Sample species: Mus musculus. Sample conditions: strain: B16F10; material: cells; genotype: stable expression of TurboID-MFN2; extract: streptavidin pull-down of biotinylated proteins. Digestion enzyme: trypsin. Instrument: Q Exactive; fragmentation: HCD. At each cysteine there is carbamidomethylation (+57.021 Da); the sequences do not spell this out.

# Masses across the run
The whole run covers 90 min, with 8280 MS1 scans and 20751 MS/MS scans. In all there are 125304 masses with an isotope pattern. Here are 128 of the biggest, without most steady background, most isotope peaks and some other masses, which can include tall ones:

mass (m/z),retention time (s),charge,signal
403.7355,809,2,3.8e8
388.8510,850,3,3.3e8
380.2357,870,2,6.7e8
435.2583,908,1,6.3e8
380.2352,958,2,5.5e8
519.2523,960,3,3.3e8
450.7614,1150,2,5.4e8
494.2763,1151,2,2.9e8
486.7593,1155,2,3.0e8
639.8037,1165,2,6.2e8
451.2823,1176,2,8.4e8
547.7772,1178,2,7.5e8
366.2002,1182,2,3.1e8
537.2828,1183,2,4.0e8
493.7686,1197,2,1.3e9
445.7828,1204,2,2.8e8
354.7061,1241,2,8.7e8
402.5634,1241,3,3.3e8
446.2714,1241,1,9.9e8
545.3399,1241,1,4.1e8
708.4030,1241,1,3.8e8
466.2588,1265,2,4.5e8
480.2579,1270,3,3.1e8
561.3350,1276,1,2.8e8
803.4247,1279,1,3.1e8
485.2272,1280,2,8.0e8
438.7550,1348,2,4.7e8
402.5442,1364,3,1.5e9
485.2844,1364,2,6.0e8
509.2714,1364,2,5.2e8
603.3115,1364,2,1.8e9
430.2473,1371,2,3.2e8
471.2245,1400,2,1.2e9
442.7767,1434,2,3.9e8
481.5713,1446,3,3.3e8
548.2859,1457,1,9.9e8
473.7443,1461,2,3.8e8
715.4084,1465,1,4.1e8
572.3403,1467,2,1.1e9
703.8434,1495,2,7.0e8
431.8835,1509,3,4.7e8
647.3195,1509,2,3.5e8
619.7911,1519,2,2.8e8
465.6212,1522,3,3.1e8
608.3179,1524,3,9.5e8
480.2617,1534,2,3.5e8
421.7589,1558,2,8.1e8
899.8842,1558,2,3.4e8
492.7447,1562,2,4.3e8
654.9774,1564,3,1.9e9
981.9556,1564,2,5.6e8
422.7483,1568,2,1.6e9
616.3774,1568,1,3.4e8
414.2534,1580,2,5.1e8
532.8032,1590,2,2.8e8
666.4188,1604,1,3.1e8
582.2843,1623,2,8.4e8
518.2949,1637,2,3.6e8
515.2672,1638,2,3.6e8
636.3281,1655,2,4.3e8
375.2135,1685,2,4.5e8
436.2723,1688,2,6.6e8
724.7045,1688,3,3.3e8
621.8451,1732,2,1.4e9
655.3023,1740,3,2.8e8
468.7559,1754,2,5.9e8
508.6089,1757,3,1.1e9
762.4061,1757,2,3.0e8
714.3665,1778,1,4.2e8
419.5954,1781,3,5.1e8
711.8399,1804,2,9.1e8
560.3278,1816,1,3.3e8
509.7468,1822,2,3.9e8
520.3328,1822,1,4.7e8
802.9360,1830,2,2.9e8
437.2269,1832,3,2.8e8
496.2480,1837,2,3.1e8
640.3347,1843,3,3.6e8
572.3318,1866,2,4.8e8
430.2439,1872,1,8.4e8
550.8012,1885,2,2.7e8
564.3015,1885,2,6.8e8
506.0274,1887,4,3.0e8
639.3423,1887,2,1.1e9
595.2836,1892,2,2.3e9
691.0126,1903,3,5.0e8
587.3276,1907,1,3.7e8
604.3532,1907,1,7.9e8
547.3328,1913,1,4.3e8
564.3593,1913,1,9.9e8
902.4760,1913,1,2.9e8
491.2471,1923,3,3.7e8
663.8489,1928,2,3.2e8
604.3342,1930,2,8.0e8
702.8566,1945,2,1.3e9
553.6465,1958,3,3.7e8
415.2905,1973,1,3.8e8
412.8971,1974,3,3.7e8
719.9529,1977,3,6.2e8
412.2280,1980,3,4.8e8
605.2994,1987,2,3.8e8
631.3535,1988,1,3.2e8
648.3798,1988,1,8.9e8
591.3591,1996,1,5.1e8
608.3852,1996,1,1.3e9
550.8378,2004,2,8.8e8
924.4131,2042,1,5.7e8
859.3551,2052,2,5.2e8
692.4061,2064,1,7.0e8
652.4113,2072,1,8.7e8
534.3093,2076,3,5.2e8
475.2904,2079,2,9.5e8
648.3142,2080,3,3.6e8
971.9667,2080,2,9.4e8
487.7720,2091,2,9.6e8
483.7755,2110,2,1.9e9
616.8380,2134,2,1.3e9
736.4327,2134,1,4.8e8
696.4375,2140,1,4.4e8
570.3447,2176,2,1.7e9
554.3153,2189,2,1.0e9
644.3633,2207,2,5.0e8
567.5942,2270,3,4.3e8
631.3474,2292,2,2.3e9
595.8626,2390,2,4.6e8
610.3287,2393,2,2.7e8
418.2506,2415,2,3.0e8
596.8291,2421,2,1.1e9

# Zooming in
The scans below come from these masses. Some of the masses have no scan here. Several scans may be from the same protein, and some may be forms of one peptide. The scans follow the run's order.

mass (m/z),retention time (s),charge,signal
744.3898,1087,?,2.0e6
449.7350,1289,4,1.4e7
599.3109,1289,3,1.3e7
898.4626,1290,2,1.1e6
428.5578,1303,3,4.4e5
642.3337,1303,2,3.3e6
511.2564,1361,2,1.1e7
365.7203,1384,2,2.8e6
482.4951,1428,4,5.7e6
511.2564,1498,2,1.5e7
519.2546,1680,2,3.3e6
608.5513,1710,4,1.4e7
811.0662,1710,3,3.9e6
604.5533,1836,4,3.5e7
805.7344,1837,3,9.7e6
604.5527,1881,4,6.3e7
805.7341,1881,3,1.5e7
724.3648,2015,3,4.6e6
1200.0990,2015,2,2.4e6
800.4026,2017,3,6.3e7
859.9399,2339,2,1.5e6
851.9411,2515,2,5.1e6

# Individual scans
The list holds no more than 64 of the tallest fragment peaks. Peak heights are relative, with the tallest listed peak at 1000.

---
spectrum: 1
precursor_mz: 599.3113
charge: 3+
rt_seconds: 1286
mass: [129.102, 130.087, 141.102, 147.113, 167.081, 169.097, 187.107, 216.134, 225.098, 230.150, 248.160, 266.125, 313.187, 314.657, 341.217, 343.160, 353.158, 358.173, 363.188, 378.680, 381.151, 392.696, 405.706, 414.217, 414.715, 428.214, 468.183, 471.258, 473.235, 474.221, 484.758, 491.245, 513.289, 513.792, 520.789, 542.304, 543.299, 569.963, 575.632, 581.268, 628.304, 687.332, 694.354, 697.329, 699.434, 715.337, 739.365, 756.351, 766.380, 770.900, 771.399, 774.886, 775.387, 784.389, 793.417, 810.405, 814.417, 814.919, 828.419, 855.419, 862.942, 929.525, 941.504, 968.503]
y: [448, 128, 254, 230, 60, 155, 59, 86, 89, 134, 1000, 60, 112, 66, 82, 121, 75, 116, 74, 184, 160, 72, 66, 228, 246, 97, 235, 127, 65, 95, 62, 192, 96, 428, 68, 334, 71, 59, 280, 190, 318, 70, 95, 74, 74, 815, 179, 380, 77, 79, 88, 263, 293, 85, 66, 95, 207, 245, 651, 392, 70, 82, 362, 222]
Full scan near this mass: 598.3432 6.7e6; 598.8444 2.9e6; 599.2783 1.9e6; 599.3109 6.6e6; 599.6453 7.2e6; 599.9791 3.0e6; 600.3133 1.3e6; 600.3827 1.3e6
Annotation: 147.113 -> y_1; 248.160 -> y_2; 363.188 -> y_3; 491.245 -> y_4; 628.304 -> y_5; 314.657 -> y_5^2; 715.337 -> y_6; 358.173 -> y_6^2; 828.419 -> y_7; 414.715 -> y_7^2; 941.504 -> y_8; 471.258 -> y_8^2; 520.789 -> y_9^2; 770.900 -> y_13^2; 814.417 -> y_14^2; 862.942 -> y_15^2; 575.632 -> y_15^3; 169.097 -> b_2; 756.351 -> b_7; 378.680 -> b_7^2; 855.419 -> b_8; 428.214 -> b_8^2; 968.503 -> b_9; 484.758 -> b_9^2; 774.886 -> b_14^2; 129.102 -> y_1-H2O; 130.087 -> y_1-NH3; 230.150 -> y_2-H2O; 473.235 -> y_4-H2O; 474.221 -> y_4-NH3; 697.329 -> y_6-H2O; 810.405 -> y_7-H2O; 405.706 -> y_7-H2O^2; 141.102 -> a_2; 216.134 -> int SK; 225.098 -> int SH; 266.125 -> int HQ; 313.187 -> int PSK; 343.160 -> int QDV; 353.158 -> int SHQ; 381.151 -> int HQD; 468.183 -> int SHQD; 771.399 -> y_13^2 13C; 775.387 -> b_14^2 13C; 814.919 -> y_14^2 13C
Top hit: APSKEQDVLLSHQDTK, confident

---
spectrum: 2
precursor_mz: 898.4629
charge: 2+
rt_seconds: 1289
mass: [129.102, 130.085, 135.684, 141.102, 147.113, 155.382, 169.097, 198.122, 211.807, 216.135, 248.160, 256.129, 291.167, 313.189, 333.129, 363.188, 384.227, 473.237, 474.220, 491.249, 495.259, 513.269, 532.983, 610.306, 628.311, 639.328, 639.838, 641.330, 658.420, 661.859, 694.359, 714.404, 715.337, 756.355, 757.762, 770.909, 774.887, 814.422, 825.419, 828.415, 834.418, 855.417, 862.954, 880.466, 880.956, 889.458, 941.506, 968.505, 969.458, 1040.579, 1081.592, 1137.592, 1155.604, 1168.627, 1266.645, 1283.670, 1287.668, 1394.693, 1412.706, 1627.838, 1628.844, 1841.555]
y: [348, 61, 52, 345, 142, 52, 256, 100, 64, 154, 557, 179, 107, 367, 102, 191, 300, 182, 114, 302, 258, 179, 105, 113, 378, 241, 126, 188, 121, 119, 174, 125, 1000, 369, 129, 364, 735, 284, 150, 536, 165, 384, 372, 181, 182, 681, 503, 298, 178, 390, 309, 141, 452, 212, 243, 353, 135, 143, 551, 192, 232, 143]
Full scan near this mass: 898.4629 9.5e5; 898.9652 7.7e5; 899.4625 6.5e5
Same neutral mass as scan 1, at another charge and at about the same time. Recurring here: that scan's y_4, y_5, y_6, y_7, y_8, y_13^2, y_14^2 and y_15^2.
Annotation: 147.113 -> y_1; 248.160 -> y_2; 363.188 -> y_3; 491.249 -> y_4; 628.311 -> y_5; 715.337 -> y_6; 828.415 -> y_7; 941.506 -> y_8; 1040.579 -> y_9; 1155.604 -> y_10; 1283.670 -> y_11; 1412.706 -> y_12; 770.909 -> y_13^2; 1627.838 -> y_14; 814.422 -> y_14^2; 862.954 -> y_15^2; 169.097 -> b_2; 256.129 -> b_3; 384.227 -> b_4; 513.269 -> b_5; 641.330 -> b_6; 756.355 -> b_7; 855.417 -> b_8; 968.505 -> b_9; 1081.592 -> b_10; 1168.627 -> b_11; 774.887 -> b_14^2; 825.419 -> b_15^2; 129.102 -> y_1-H2O; 130.085 -> y_1-NH3; 473.237 -> y_4-H2O; 474.220 -> y_4-NH3; 610.306 -> y_5-H2O; 1137.592 -> y_10-H2O; 1266.645 -> y_11-NH3; 1394.693 -> y_12-H2O; 495.259 -> b_5-H2O; 1287.668 -> b_12-H2O; 141.102 -> a_2; 889.458 -> precursor-H2O^2; 216.135 -> int SK; 313.189 -> int PSK; 1628.844 -> y_14 13C
Top hit: APSKEQDVLLSHQDTK, confident

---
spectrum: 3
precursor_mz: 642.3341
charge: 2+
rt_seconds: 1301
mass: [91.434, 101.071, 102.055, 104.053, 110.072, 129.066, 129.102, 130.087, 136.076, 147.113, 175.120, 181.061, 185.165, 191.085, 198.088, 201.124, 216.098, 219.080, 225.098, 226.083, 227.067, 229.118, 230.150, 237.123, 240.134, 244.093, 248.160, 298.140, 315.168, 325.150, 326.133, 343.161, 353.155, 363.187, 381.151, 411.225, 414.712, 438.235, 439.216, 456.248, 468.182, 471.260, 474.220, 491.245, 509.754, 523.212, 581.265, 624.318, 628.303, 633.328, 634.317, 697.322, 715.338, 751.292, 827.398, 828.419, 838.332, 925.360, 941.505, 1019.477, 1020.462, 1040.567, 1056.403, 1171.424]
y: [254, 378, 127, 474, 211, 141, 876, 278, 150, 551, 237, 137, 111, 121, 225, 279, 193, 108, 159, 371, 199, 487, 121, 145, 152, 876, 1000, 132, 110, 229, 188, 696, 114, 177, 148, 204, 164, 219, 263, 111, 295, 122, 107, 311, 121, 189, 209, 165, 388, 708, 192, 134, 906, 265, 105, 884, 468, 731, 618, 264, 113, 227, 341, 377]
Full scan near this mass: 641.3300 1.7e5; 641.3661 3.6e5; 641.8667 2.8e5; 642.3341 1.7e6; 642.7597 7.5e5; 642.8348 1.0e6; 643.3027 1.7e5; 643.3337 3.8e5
Compared with scan 2, the neutral mass is about 512.26 Da lighter. Recurring here: scan 2's y_2, y_3, y_4, y_5, y_6, y_7, y_8 and y_9. Shifted by that mass: that scan's b_7 to 244.093 (b_2 here), b_8 to 343.161 (b_3 here), b_9 to 456.248 (b_4 here).
Annotation: 147.113 -> y_1; 248.160 -> y_2; 363.187 -> y_3; 491.245 -> y_4; 628.303 -> y_5; 715.338 -> y_6; 828.419 -> y_7; 414.712 -> y_7^2; 941.505 -> y_8; 471.260 -> y_8^2; 1040.567 -> y_9; 244.093 -> b_2; 343.161 -> b_3; 456.248 -> b_4; 129.102 -> y_1-H2O; 130.087 -> y_1-NH3; 230.150 -> y_2-H2O; 474.220 -> y_4-NH3; 697.322 -> y_6-H2O; 226.083 -> b_2-H2O; 227.067 -> b_2-NH3; 325.150 -> b_3-H2O; 326.133 -> b_3-NH3; 438.235 -> b_4-H2O; 439.216 -> b_4-NH3; 1019.477 -> b_9-NH3; 509.754 -> b_9-H2O^2; 101.071 -> a_1; 216.098 -> a_2; 315.168 -> a_3; 633.328 -> precursor-H2O^2; 201.124 -> int LS; 225.098 -> int SH; 353.155 -> int SHQ; 381.151 -> int HQD; 468.182 -> int SHQD; 110.072 -> H immonium
Top hit: QDVLLSHQDTK, confident

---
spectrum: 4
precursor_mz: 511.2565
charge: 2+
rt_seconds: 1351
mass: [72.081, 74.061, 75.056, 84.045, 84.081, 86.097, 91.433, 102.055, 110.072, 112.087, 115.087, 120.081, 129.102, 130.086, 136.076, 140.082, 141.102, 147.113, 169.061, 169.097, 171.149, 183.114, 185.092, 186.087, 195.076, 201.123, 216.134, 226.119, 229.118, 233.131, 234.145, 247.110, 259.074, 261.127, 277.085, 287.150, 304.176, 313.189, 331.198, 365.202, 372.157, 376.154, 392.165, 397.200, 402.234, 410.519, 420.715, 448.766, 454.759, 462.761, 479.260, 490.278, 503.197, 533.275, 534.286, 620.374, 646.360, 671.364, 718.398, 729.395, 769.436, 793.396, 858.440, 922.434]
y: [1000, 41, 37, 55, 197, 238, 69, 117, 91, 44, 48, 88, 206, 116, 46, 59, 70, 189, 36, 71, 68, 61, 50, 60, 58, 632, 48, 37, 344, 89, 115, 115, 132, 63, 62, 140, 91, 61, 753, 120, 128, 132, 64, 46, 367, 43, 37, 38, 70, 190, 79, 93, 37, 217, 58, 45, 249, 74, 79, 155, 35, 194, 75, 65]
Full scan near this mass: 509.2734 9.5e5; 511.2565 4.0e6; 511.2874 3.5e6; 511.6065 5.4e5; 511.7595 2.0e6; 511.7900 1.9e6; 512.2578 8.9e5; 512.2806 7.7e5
Annotation: 147.113 -> y_1; 234.145 -> y_2; 331.198 -> y_3; 402.234 -> y_4; 533.275 -> y_5; 646.360 -> y_6; 793.396 -> y_7; 397.200 -> y_7^2; 922.434 -> y_8; 229.118 -> b_2; 376.154 -> b_3; 129.102 -> y_1-H2O; 130.086 -> y_1-NH3; 216.134 -> y_2-H2O; 313.189 -> y_3-H2O; 729.395 -> y_7-CH4SO; 365.202 -> y_7-CH4SO^2; 858.440 -> y_8-CH4SO; 201.123 -> a_2; 479.260 -> precursor-CH4SO^2; 141.102 -> int AP-CO; 169.097 -> int AP; 185.092 -> int PS; 233.131 -> int M(+15.99)L-CO; 259.074 -> int EM(+15.99)-H2O; 261.127 -> int M(+15.99)L; 277.085 -> int EM(+15.99); 392.165 -> int M(+15.99)LM; 72.081 -> V immonium; 84.045 -> E-H2O immonium; 84.081 -> K-NH3 immonium; 86.097 -> L/I immonium; 102.055 -> E immonium
Top hit: VEM(+15.99)LMAPSK, confident

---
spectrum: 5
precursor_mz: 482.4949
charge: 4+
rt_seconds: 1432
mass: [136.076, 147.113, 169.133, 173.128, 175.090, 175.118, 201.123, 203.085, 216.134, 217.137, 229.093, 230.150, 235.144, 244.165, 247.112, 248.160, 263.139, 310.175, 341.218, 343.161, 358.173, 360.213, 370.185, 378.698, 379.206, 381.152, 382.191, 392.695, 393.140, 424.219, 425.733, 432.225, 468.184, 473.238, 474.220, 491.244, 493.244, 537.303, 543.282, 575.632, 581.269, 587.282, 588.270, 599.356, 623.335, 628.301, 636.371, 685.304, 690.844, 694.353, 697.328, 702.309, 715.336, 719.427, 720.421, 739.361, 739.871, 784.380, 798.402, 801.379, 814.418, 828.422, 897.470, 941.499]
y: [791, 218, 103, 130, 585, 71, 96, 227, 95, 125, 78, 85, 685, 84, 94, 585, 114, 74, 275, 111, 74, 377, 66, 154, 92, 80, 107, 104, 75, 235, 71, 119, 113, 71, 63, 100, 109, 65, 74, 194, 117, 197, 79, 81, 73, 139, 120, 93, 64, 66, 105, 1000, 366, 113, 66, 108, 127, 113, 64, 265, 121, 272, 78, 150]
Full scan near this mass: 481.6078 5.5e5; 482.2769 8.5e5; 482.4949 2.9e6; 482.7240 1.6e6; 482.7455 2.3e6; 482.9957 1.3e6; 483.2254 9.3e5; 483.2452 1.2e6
Relative to scan 1, the neutral mass is about 131.04 Da heavier. The peaks in common include scan 1's y_4, y_5, y_6, y_6^2, y_7, y_8, y_14^2 and y_15^3.
Annotation: 147.113 -> y_1; 248.160 -> y_2; 491.244 -> y_4; 628.301 -> y_5; 715.336 -> y_6; 358.173 -> y_6^2; 828.422 -> y_7; 941.499 -> y_8; 814.418 -> y_14^2; 543.282 -> y_14^3; 575.632 -> y_15^3; 203.085 -> b_2; 230.150 -> y_2-H2O; 473.238 -> y_4-H2O; 474.220 -> y_4-NH3; 697.328 -> y_6-H2O; 175.090 -> a_2; 343.161 -> int QDV; 381.152 -> int HQD; 468.184 -> int SHQD
Top hit: MAPSKEQDVLLSHQDTK, confident

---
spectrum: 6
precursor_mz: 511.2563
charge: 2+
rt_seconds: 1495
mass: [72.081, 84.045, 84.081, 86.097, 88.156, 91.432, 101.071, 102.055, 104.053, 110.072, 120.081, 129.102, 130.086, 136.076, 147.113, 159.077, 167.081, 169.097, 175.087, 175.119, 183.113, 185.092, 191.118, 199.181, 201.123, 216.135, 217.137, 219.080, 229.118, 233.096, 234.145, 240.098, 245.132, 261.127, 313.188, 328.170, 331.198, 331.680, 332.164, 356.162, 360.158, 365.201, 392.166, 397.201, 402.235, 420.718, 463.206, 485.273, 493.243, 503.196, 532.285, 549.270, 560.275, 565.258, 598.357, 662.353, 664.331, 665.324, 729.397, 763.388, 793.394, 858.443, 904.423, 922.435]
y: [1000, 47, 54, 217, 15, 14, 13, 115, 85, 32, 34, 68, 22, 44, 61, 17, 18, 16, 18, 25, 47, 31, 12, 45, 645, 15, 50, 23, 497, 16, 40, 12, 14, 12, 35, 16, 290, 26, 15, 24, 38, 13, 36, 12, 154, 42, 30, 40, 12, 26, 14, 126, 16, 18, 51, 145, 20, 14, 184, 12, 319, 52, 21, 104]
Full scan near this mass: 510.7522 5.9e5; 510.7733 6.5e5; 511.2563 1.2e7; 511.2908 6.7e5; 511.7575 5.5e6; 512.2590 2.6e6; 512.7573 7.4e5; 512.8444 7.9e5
The same precursor as scan 4, but 2 min later. A modification may sit on another residue here, which would move the fragments between the two sites. Recurring here: that scan's b_2, y_1, y_2, y_3, y_4, y_7, y_7^2 and y_8.
Annotation: 147.113 -> y_1; 234.145 -> y_2; 331.198 -> y_3; 402.235 -> y_4; 549.270 -> y_5; 662.353 -> y_6; 331.680 -> y_6^2; 793.394 -> y_7; 397.201 -> y_7^2; 922.435 -> y_8; 229.118 -> b_2; 360.158 -> b_3; 129.102 -> y_1-H2O; 130.086 -> y_1-NH3; 216.135 -> y_2-H2O; 313.188 -> y_3-H2O; 485.273 -> y_5-CH4SO; 598.357 -> y_6-CH4SO; 729.397 -> y_7-CH4SO; 365.201 -> y_7-CH4SO^2; 858.443 -> y_8-CH4SO; 904.423 -> y_8-H2O; 201.123 -> a_2; 332.164 -> a_3; 167.081 -> int PS-H2O; 169.097 -> int AP; 185.092 -> int PS; 217.137 -> int ML-CO; 219.080 -> int M(+15.99)A; 245.132 -> int ML; 261.127 -> int LM(+15.99); 392.166 -> int MLM(+15.99); 463.206 -> int MLM(+15.99)A; 72.081 -> V immonium; 84.045 -> E-H2O immonium; 84.081 -> K-NH3 immonium; 86.097 -> L/I immonium; 102.055 -> E immonium; 104.053 -> M immonium
Top hit: VEMLM(+15.99)APSK, confident

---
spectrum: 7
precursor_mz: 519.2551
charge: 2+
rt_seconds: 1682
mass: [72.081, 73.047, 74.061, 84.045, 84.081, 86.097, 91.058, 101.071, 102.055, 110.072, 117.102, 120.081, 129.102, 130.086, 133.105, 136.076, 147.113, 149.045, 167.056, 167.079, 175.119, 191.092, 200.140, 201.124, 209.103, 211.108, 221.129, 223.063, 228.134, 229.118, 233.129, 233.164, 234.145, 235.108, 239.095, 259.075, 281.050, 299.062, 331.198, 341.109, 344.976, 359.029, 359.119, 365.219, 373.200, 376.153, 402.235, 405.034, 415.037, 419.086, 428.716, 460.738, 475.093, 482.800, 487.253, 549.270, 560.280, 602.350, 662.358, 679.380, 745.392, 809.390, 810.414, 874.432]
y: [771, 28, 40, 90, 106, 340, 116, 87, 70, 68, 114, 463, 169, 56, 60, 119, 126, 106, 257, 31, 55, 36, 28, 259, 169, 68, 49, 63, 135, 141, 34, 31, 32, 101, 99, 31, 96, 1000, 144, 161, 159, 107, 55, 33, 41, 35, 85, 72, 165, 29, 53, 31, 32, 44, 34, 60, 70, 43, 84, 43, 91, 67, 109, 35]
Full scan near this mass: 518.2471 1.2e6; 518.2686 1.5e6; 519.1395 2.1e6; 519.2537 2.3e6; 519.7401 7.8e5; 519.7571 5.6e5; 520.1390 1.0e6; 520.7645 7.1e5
Relative to scan 4, this peptide measures about 16.00 Da heavier. The peaks in common include scan 4's b_2, b_3, y_1, y_2, y_3 and y_4. Moved by the same mass: scan 4's y_5 to 549.270, y_6 to 662.358, y_7 to 809.390.
Annotation: 147.113 -> y_1; 234.145 -> y_2; 331.198 -> y_3; 402.235 -> y_4; 549.270 -> y_5; 662.358 -> y_6; 809.390 -> y_7; 229.118 -> b_2; 376.153 -> b_3; 129.102 -> y_1-H2O; 130.086 -> y_1-NH3; 745.392 -> y_7-CH4SO; 874.432 -> y_8-CH4SO; 211.108 -> b_2-H2O; 201.124 -> a_2; 487.253 -> precursor-CH4SO^2; 72.081 -> V immonium; 84.045 -> E-H2O immonium; 84.081 -> K-NH3 immonium; 86.097 -> L/I immonium; 102.055 -> E immonium
Top hit: VEM(+15.99)LM(+15.99)APSK, confident

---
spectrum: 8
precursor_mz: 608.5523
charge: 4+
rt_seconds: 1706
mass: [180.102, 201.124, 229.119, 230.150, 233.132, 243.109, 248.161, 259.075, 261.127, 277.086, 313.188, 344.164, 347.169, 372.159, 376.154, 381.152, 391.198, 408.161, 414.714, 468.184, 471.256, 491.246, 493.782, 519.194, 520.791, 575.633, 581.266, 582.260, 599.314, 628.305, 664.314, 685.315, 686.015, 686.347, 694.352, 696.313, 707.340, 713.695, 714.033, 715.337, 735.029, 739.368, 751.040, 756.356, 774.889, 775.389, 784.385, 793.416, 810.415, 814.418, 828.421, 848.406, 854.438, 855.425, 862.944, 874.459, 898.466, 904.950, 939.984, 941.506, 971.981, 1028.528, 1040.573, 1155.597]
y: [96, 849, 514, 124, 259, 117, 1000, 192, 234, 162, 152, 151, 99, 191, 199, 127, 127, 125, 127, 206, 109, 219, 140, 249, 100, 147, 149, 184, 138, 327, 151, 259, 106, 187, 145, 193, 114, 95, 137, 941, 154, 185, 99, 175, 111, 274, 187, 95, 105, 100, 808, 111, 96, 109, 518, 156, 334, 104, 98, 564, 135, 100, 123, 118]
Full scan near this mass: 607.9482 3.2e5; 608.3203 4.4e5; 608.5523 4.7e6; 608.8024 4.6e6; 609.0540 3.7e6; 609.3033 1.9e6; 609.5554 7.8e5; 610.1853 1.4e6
Against scan 5, the neutral mass is about 504.23 Da heavier. The peaks in common include that scan's y_2, y_4, y_5, y_6, y_7, y_8, y_14^2 and y_15^3.
Annotation: 248.161 -> y_2; 491.246 -> y_4; 628.305 -> y_5; 715.337 -> y_6; 828.421 -> y_7; 414.714 -> y_7^2; 941.506 -> y_8; 471.256 -> y_8^2; 1040.573 -> y_9; 520.791 -> y_9^2; 1155.597 -> y_10; 814.418 -> y_14^2; 862.944 -> y_15^2; 575.633 -> y_15^3; 898.466 -> y_16^2; 599.314 -> y_16^3; 971.981 -> y_17^2; 1028.528 -> y_18^2; 686.015 -> y_18^3; 735.029 -> y_19^3; 229.119 -> b_2; 376.154 -> b_3; 696.313 -> b_12^2; 230.150 -> y_2-H2O; 810.415 -> y_7-H2O; 854.438 -> y_15-NH3^2; 939.984 -> y_17-CH4SO^2; 201.124 -> a_2; 233.132 -> int M(+15.99)L-CO; 259.075 -> int EM(+15.99)-H2O; 261.127 -> int M(+15.99)L; 277.086 -> int EM(+15.99); 313.188 -> int PSK; 381.152 -> int HQD; 408.161 -> int M(+15.99)LM(+15.99); 468.184 -> int SHQD; 685.315 -> int PSKEQD; 686.347 -> y_18^3 13C
Top hit: VEM(+15.99)LM(+15.99)APSKEQDVLLSHQDTK, confident

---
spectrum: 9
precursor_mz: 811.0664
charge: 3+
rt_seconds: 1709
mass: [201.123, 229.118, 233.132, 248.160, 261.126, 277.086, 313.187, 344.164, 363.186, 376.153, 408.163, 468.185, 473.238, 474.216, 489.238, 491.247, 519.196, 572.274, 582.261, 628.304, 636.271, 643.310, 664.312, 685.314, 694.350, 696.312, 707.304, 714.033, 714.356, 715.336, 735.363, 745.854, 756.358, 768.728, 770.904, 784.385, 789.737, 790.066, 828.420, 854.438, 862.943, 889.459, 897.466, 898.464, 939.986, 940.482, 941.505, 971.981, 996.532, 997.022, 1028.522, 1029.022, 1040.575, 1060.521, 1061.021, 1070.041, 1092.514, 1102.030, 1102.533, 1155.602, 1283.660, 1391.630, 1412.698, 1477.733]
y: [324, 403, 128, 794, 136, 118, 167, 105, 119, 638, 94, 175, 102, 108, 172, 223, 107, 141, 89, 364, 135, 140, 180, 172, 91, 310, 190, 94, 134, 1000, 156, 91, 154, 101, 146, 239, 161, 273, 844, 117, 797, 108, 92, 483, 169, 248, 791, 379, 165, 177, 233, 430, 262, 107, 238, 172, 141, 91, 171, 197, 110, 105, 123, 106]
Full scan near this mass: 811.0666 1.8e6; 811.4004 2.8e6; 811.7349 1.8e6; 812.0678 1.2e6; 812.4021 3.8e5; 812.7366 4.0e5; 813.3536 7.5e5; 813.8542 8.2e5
The same neutral mass as scan 8, at another charge and at about the same time. The peaks in common include scan 8's y_7, y_8, y_9, y_10, y_15^2, y_16^2, y_17^2 and y_18^2.
Annotation: 248.160 -> y_2; 363.186 -> y_3; 491.247 -> y_4; 628.304 -> y_5; 715.336 -> y_6; 828.420 -> y_7; 941.505 -> y_8; 1040.575 -> y_9; 1155.602 -> y_10; 1283.660 -> y_11; 1412.698 -> y_12; 770.904 -> y_13^2; 862.943 -> y_15^2; 898.464 -> y_16^2; 971.981 -> y_17^2; 1028.522 -> y_18^2; 1102.030 -> y_19^2; 229.118 -> b_2; 376.153 -> b_3; 489.238 -> b_4; 636.271 -> b_5; 707.304 -> b_6; 1391.630 -> b_12; 696.312 -> b_12^2; 745.854 -> b_13^2; 1092.514 -> b_19^2; 473.238 -> y_4-H2O; 474.216 -> y_4-NH3; 854.438 -> y_15-NH3^2; 889.459 -> y_16-H2O^2; 939.986 -> y_17-CH4SO^2; 1070.041 -> y_19-CH4SO^2; 572.274 -> b_5-CH4SO; 643.310 -> b_6-CH4SO; 201.123 -> a_2; 789.737 -> precursor-CH4SO^3; 233.132 -> int M(+15.99)L-CO; 261.126 -> int M(+15.99)L; 277.086 -> int EM(+15.99); 313.187 -> int PSK; 408.163 -> int M(+15.99)LM(+15.99); 468.185 -> int SHQD; 685.314 -> int PSKEQD; 790.066 -> precursor-CH4SO^3 13C; 940.482 -> y_17-CH4SO^2 13C; 1029.022 -> y_18^2 13C; 1102.533 -> y_19^2 13C
Top hit: VEM(+15.99)LM(+15.99)APSKEQDVLLSHQDTK, confident

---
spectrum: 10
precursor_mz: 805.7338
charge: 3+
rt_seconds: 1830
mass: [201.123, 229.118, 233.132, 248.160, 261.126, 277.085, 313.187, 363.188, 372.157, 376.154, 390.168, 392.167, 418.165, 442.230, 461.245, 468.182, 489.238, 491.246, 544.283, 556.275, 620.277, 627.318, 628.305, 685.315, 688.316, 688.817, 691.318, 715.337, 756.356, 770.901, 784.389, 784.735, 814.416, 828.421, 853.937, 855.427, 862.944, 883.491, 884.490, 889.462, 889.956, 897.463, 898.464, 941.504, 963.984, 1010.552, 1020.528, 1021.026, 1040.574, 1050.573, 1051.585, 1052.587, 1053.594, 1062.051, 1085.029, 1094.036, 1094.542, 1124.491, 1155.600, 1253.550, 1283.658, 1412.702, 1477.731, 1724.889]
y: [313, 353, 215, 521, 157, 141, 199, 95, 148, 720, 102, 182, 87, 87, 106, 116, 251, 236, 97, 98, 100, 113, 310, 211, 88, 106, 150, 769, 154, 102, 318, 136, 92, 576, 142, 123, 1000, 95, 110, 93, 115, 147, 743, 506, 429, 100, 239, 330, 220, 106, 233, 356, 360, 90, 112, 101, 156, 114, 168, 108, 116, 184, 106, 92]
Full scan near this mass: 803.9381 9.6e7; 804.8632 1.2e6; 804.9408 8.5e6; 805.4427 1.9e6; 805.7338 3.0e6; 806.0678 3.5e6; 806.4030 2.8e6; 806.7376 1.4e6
Compared with scan 9, this peptide measures about 16.00 Da lighter. The peaks in common include that scan's y_8, y_9, y_10, y_11, y_12, y_13^2, y_15^2 and y_16^2. Moved by the same mass, divided by the ion's charge: scan 9's b_5 to 620.277, b_6 to 691.318, b_12^2 to 688.316, y_17^2 to 963.984, y_18^2 to 1020.528.
Annotation: 248.160 -> y_2; 363.188 -> y_3; 491.246 -> y_4; 628.305 -> y_5; 715.337 -> y_6; 828.421 -> y_7; 941.504 -> y_8; 1040.574 -> y_9; 1155.600 -> y_10; 1283.658 -> y_11; 1412.702 -> y_12; 770.901 -> y_13^2; 814.416 -> y_14^2; 1724.889 -> y_15; 862.944 -> y_15^2; 898.464 -> y_16^2; 963.984 -> y_17^2; 1020.528 -> y_18^2; 1094.036 -> y_19^2; 229.118 -> b_2; 376.154 -> b_3; 489.238 -> b_4; 620.277 -> b_5; 691.318 -> b_6; 688.316 -> b_12^2; 853.937 -> y_15-H2O^2; 889.462 -> y_16-H2O^2; 889.956 -> y_16-NH3^2; 1085.029 -> y_19-H2O^2; 627.318 -> b_6-CH4SO; 201.123 -> a_2; 461.245 -> a_4; 233.132 -> int M(+15.99)L-CO; 261.126 -> int M(+15.99)L; 277.085 -> int EM(+15.99); 313.187 -> int PSK; 372.157 -> int EM(+15.99)L-H2O; 390.168 -> int EM(+15.99)L; 392.167 -> int M(+15.99)LM; 442.230 -> int PSKE; 468.182 -> int SHQD; 685.315 -> int PSKEQD; 688.817 -> b_12^2 13C; 1021.026 -> y_18^2 13C; 1094.542 -> y_19^2 13C
Top hit: VEM(+15.99)LMAPSKEQDVLLSHQDTK, confident

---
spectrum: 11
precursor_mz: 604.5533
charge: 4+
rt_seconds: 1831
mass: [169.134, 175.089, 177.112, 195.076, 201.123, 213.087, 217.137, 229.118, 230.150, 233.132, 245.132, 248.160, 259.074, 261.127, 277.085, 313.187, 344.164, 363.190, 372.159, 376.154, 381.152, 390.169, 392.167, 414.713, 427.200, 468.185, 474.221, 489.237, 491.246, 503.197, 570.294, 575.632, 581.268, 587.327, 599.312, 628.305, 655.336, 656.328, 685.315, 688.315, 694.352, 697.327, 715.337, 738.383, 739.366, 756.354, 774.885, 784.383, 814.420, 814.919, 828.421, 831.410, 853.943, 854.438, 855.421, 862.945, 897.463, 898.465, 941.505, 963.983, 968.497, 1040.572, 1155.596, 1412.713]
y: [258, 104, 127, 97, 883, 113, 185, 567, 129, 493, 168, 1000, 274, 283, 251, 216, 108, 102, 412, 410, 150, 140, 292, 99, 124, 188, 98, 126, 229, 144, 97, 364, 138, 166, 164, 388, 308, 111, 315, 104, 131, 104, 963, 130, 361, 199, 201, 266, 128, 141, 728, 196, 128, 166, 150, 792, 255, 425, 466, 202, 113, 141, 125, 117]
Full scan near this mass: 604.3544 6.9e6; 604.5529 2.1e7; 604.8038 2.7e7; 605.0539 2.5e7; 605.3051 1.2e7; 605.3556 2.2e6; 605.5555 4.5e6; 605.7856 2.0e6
The same neutral mass as scan 10, in a different charge state and at about the same time. Shared peaks include that scan's y_8, y_9, y_10, y_12, y_14^2, y_15^2, y_16^2 and y_17^2.
Annotation: 248.160 -> y_2; 363.190 -> y_3; 491.246 -> y_4; 628.305 -> y_5; 715.337 -> y_6; 828.421 -> y_7; 414.713 -> y_7^2; 941.505 -> y_8; 1040.572 -> y_9; 1155.596 -> y_10; 1412.713 -> y_12; 814.420 -> y_14^2; 862.945 -> y_15^2; 575.632 -> y_15^3; 898.465 -> y_16^2; 599.312 -> y_16^3; 963.983 -> y_17^2; 229.118 -> b_2; 376.154 -> b_3; 489.237 -> b_4; 688.315 -> b_12^2; 230.150 -> y_2-H2O; 474.221 -> y_4-NH3; 697.327 -> y_6-H2O; 853.943 -> y_15-H2O^2; 854.438 -> y_15-NH3^2; 201.123 -> a_2; 217.137 -> int LM-CO; 233.132 -> int M(+15.99)L-CO; 245.132 -> int LM; 259.074 -> int EM(+15.99)-H2O; 261.127 -> int M(+15.99)L; 277.085 -> int EM(+15.99); 313.187 -> int PSK; 372.159 -> int EM(+15.99)L-H2O; 381.152 -> int HQD; 390.169 -> int EM(+15.99)L; 392.167 -> int M(+15.99)LM; 468.185 -> int SHQD; 685.315 -> int PSKEQD; 814.919 -> y_14^2 13C
Top hit: VEM(+15.99)LMAPSKEQDVLLSHQDTK, confident

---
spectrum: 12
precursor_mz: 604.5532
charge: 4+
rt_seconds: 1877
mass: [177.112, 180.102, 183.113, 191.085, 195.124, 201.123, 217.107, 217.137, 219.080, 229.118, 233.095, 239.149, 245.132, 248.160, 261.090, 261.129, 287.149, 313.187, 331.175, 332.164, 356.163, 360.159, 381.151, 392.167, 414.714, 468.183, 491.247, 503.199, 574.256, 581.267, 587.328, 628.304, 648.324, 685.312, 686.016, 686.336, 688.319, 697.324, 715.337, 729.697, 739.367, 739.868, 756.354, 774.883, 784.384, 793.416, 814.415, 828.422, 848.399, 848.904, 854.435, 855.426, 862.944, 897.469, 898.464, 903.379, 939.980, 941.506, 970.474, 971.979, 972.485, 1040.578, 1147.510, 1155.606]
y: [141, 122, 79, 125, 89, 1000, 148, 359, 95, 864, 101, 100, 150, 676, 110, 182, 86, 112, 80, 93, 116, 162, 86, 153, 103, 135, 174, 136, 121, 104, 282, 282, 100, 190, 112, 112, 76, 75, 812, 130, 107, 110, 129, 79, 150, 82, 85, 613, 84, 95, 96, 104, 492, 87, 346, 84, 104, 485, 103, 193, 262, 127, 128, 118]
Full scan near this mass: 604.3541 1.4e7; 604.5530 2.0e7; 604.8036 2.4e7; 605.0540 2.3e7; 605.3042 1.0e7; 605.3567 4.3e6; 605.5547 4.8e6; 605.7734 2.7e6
Same precursor as scan 11. A modification may sit on another residue here, which would move the fragments between the two sites. The peaks in common include that scan's y_7, y_7^2, y_8, y_9, y_10, y_14^2, y_15^2 and y_16^2.
Annotation: 248.160 -> y_2; 491.247 -> y_4; 628.304 -> y_5; 715.337 -> y_6; 828.422 -> y_7; 414.714 -> y_7^2; 941.506 -> y_8; 1040.578 -> y_9; 1155.606 -> y_10; 814.415 -> y_14^2; 862.944 -> y_15^2; 898.464 -> y_16^2; 971.979 -> y_17^2; 648.324 -> y_17^3; 686.016 -> y_18^3; 729.697 -> y_19^3; 229.118 -> b_2; 360.159 -> b_3; 688.319 -> b_12^2; 697.324 -> y_6-H2O; 854.435 -> y_15-NH3^2; 939.980 -> y_17-CH4SO^2; 201.123 -> a_2; 332.164 -> a_3; 191.085 -> int M(+15.99)A-CO; 217.137 -> int ML-CO; 219.080 -> int M(+15.99)A; 233.095 -> int EM-CO; 245.132 -> int ML; 261.090 -> int EM; 261.129 -> int LM(+15.99); 313.187 -> int PSK; 381.151 -> int HQD; 392.167 -> int MLM(+15.99); 468.183 -> int SHQD; 685.312 -> int PSKEQD; 972.485 -> y_17^2 13C
Top hit: VEMLM(+15.99)APSKEQDVLLSHQDTK, confident

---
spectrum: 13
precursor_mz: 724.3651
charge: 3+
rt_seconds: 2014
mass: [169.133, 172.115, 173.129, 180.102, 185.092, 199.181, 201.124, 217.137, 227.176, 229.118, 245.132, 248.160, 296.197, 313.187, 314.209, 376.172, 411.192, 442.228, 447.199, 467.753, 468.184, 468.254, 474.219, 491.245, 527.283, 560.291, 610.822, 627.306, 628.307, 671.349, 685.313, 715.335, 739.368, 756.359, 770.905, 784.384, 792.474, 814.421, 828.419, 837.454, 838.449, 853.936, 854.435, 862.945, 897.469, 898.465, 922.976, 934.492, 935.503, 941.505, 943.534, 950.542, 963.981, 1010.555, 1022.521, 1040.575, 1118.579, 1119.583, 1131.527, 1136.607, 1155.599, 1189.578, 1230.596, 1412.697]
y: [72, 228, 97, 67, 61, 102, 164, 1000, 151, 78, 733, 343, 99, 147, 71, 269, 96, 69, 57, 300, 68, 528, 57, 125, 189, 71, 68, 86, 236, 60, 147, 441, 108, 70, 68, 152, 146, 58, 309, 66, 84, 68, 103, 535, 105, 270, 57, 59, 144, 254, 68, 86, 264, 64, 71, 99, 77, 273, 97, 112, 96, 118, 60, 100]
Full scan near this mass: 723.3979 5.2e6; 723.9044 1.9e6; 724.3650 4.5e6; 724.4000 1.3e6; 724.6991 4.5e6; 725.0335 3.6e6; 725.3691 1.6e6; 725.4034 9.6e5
Relative to scan 5, the neutral mass is about 244.12 Da heavier. Shared peaks include that scan's y_2, y_4, y_5, y_6, y_7, y_8 and y_14^2.
Annotation: 248.160 -> y_2; 491.245 -> y_4; 628.307 -> y_5; 715.335 -> y_6; 828.419 -> y_7; 941.505 -> y_8; 1040.575 -> y_9; 1155.599 -> y_10; 1412.697 -> y_12; 770.905 -> y_13^2; 814.421 -> y_14^2; 862.945 -> y_15^2; 898.465 -> y_16^2; 963.981 -> y_17^2; 245.132 -> b_2; 376.172 -> b_3; 1131.527 -> b_10; 1230.596 -> b_11; 474.219 -> y_4-NH3; 853.936 -> y_15-H2O^2; 854.435 -> y_15-NH3^2; 217.137 -> a_2; 173.129 -> int LS-CO; 185.092 -> int PS; 199.181 -> int LL-CO; 201.124 -> int LS; 227.176 -> int LL; 296.197 -> int LLS-H2O; 313.187 -> int PSK; 314.209 -> int LLS; 442.228 -> int PSKE; 468.184 -> int SHQD; 685.313 -> int PSKEQD
Top hit: MLMAPSKEQDVLLSHQDTK, confident

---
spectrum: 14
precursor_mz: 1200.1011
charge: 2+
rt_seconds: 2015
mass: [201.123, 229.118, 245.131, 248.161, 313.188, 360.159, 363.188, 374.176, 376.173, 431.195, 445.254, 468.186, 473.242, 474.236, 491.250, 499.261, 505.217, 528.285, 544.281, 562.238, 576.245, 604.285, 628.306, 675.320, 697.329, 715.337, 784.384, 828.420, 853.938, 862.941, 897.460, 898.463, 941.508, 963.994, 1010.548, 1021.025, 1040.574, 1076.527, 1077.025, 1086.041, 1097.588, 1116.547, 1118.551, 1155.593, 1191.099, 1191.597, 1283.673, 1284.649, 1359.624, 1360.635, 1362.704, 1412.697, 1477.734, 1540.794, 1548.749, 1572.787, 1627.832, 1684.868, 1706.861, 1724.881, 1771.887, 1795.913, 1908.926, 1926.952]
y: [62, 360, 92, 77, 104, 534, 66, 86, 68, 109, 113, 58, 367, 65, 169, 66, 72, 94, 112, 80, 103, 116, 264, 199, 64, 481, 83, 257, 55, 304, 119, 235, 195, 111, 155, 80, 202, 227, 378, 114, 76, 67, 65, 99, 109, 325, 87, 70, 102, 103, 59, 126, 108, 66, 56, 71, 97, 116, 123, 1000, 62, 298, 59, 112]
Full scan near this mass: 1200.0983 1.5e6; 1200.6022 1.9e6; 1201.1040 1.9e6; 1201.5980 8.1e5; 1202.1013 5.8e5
Against scan 10, this peptide measures about 15.99 Da lighter. The peaks in common include that scan's y_9, y_10, y_11, y_12, y_15, y_15^2, y_16^2 and y_17^2. Shifted by that mass, divided by the ion's charge: that scan's b_3 to 360.159, b_4 to 473.242, b_5 to 604.285, b_6 to 675.320, y_19^2 to 1086.041.
Annotation: 248.161 -> y_2; 363.188 -> y_3; 491.250 -> y_4; 628.306 -> y_5; 715.337 -> y_6; 828.420 -> y_7; 941.508 -> y_8; 1040.574 -> y_9; 1155.593 -> y_10; 1283.673 -> y_11; 1412.697 -> y_12; 1540.794 -> y_13; 1627.832 -> y_14; 1724.881 -> y_15; 862.941 -> y_15^2; 1795.913 -> y_16; 898.463 -> y_16^2; 1926.952 -> y_17; 963.994 -> y_17^2; 1086.041 -> y_19^2; 229.118 -> b_2; 360.159 -> b_3; 473.242 -> b_4; 604.285 -> b_5; 675.320 -> b_6; 1116.547 -> b_10; 1359.624 -> b_12; 1684.868 -> b_15; 1771.887 -> b_16; 1908.926 -> b_17; 1076.527 -> b_19^2; 697.329 -> y_6-H2O; 1706.861 -> y_15-H2O; 853.938 -> y_15-H2O^2; 1077.025 -> y_19-H2O^2; 1118.551 -> b_20-NH3^2; 201.123 -> a_2; 1191.099 -> precursor-H2O^2; 1191.597 -> precursor-NH3^2; 245.131 -> int ML; 313.188 -> int PSK; 374.176 -> int EML; 376.173 -> int MLM; 468.186 -> int SHQD; 505.217 -> int EMLM; 1360.635 -> b_12 13C
Top hit: VEMLMAPSKEQDVLLSHQDTK, confident

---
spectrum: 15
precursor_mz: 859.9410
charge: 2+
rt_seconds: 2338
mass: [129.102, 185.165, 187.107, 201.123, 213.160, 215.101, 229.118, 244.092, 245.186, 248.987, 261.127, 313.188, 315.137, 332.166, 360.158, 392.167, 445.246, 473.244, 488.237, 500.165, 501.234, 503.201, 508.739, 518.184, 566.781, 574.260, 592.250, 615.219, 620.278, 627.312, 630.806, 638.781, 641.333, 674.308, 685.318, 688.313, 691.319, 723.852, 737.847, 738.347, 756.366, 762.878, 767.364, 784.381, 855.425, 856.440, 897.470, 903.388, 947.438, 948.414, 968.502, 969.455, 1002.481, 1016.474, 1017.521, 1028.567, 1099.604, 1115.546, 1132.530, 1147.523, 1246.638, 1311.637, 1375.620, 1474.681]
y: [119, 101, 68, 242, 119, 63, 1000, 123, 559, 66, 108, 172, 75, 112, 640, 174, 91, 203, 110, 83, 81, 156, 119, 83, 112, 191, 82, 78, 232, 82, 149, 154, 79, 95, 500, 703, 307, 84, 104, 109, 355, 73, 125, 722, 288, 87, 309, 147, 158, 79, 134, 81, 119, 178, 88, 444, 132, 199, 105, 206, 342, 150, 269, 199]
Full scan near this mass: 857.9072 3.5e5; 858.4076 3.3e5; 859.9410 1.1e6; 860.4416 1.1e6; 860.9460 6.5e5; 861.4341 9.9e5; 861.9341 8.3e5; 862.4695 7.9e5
Against scan 10, this peptide measures about 696.31 Da lighter. Shared peaks include scan 10's b_2, b_5, b_6 and b_12^2. Shifted by that mass: scan 10's y_8 to 245.186 (y_2 here), y_15 to 1028.567 (y_9 here).
Annotation: 245.186 -> y_2; 1028.567 -> y_9; 1099.604 -> y_10; 1246.638 -> y_11; 229.118 -> b_2; 360.158 -> b_3; 473.244 -> b_4; 620.278 -> b_5; 691.319 -> b_6; 1132.530 -> b_10; 566.781 -> b_10^2; 630.806 -> b_11^2; 1375.620 -> b_12; 688.313 -> b_12^2; 1474.681 -> b_13; 737.847 -> b_13^2; 201.123 -> a_2; 332.166 -> a_3; 445.246 -> a_4; 185.165 -> int VL-CO; 187.107 -> int DV-CO; 213.160 -> int VL; 215.101 -> int DV; 244.092 -> int QD; 261.127 -> int LM(+15.99); 313.188 -> int PSK; 392.167 -> int MLM(+15.99); 501.234 -> int KEQD; 685.318 -> int PSKEQD; 738.347 -> b_13^2 13C
Top hit: VEMLM(+15.99)APSKEQDVLL, confident

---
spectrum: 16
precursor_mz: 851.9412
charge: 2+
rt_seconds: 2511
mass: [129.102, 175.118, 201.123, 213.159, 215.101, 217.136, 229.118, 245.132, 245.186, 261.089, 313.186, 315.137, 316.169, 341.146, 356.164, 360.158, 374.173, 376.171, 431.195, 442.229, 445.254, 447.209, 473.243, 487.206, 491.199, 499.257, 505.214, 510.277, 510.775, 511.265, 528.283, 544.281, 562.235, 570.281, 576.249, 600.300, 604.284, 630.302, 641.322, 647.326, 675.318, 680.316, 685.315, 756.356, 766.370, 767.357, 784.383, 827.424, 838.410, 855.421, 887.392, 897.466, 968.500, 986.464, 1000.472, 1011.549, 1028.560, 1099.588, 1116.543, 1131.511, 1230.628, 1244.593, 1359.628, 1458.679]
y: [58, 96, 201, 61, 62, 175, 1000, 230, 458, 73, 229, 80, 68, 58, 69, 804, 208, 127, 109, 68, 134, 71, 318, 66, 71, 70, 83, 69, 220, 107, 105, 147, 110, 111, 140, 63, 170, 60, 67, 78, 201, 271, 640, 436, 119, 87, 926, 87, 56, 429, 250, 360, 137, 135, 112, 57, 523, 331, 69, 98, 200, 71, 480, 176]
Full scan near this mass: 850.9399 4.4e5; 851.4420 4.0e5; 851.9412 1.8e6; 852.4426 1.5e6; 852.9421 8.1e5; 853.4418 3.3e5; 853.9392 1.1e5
Relative to scan 15, this peptide measures about 16.00 Da lighter. Recurring here: that scan's b_2, b_3, b_4, y_2, y_9 and y_10. Moved by the same mass, divided by the ion's charge: that scan's b_5 to 604.284, b_6 to 675.318, b_10 to 1116.543, b_12 to 1359.628, b_12^2 to 680.316.
Annotation: 245.186 -> y_2; 1028.560 -> y_9; 1099.588 -> y_10; 1230.628 -> y_11; 229.118 -> b_2; 360.158 -> b_3; 473.243 -> b_4; 604.284 -> b_5; 675.318 -> b_6; 1116.543 -> b_10; 1244.593 -> b_11; 1359.628 -> b_12; 680.316 -> b_12^2; 1458.679 -> b_13; 1011.549 -> y_9-NH3; 201.123 -> a_2; 647.326 -> a_6; 213.159 -> int VL; 215.101 -> int DV; 217.136 -> int ML-CO; 245.132 -> int ML; 261.089 -> int EM; 313.186 -> int PSK; 316.169 -> int LMA; 356.164 -> int EML-H2O; 374.173 -> int EML; 376.171 -> int MLM; 442.229 -> int PSKE; 447.209 -> int MLMA; 505.214 -> int EMLM; 685.315 -> int PSKEQD
Top hit: VEMLMAPSKEQDVLL, confident

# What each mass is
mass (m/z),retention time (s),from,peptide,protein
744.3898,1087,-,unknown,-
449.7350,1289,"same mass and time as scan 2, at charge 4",APSKEQDVLLSHQDTK,Ktn1
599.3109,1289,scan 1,APSKEQDVLLSHQDTK,Ktn1
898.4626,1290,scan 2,APSKEQDVLLSHQDTK,Ktn1
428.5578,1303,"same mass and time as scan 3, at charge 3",QDVLLSHQDTK,Ktn1
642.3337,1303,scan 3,QDVLLSHQDTK,Ktn1
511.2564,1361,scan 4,VEM(+15.99)LMAPSK,Ktn1
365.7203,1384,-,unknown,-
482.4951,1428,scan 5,MAPSKEQDVLLSHQDTK,Ktn1
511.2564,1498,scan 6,VEMLM(+15.99)APSK,Ktn1
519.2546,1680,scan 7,VEM(+15.99)LM(+15.99)APSK,Ktn1
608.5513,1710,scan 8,VEM(+15.99)LM(+15.99)APSKEQDVLLSHQDTK,Ktn1
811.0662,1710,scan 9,VEM(+15.99)LM(+15.99)APSKEQDVLLSHQDTK,Ktn1
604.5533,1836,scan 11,VEM(+15.99)LMAPSKEQDVLLSHQDTK,Ktn1
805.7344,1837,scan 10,VEM(+15.99)LMAPSKEQDVLLSHQDTK,Ktn1
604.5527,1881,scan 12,VEMLM(+15.99)APSKEQDVLLSHQDTK,Ktn1
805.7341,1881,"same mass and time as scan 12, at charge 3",VEMLM(+15.99)APSKEQDVLLSHQDTK,Ktn1
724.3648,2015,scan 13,MLMAPSKEQDVLLSHQDTK,Ktn1
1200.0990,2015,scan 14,VEMLMAPSKEQDVLLSHQDTK,Ktn1
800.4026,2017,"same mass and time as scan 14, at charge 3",VEMLMAPSKEQDVLLSHQDTK,Ktn1
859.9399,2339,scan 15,VEMLM(+15.99)APSKEQDVLL,Ktn1
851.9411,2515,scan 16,VEMLMAPSKEQDVLL,Ktn1

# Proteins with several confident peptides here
- Scans 1, 2, 3, 4, 5, 6, 7, 8, 9, 10, 11, 12, 13, 14, 15 and 16: 7 peptides of Kinectin (Ktn1, Q61595). These scans cover residues 183-203 of its 1327 residues.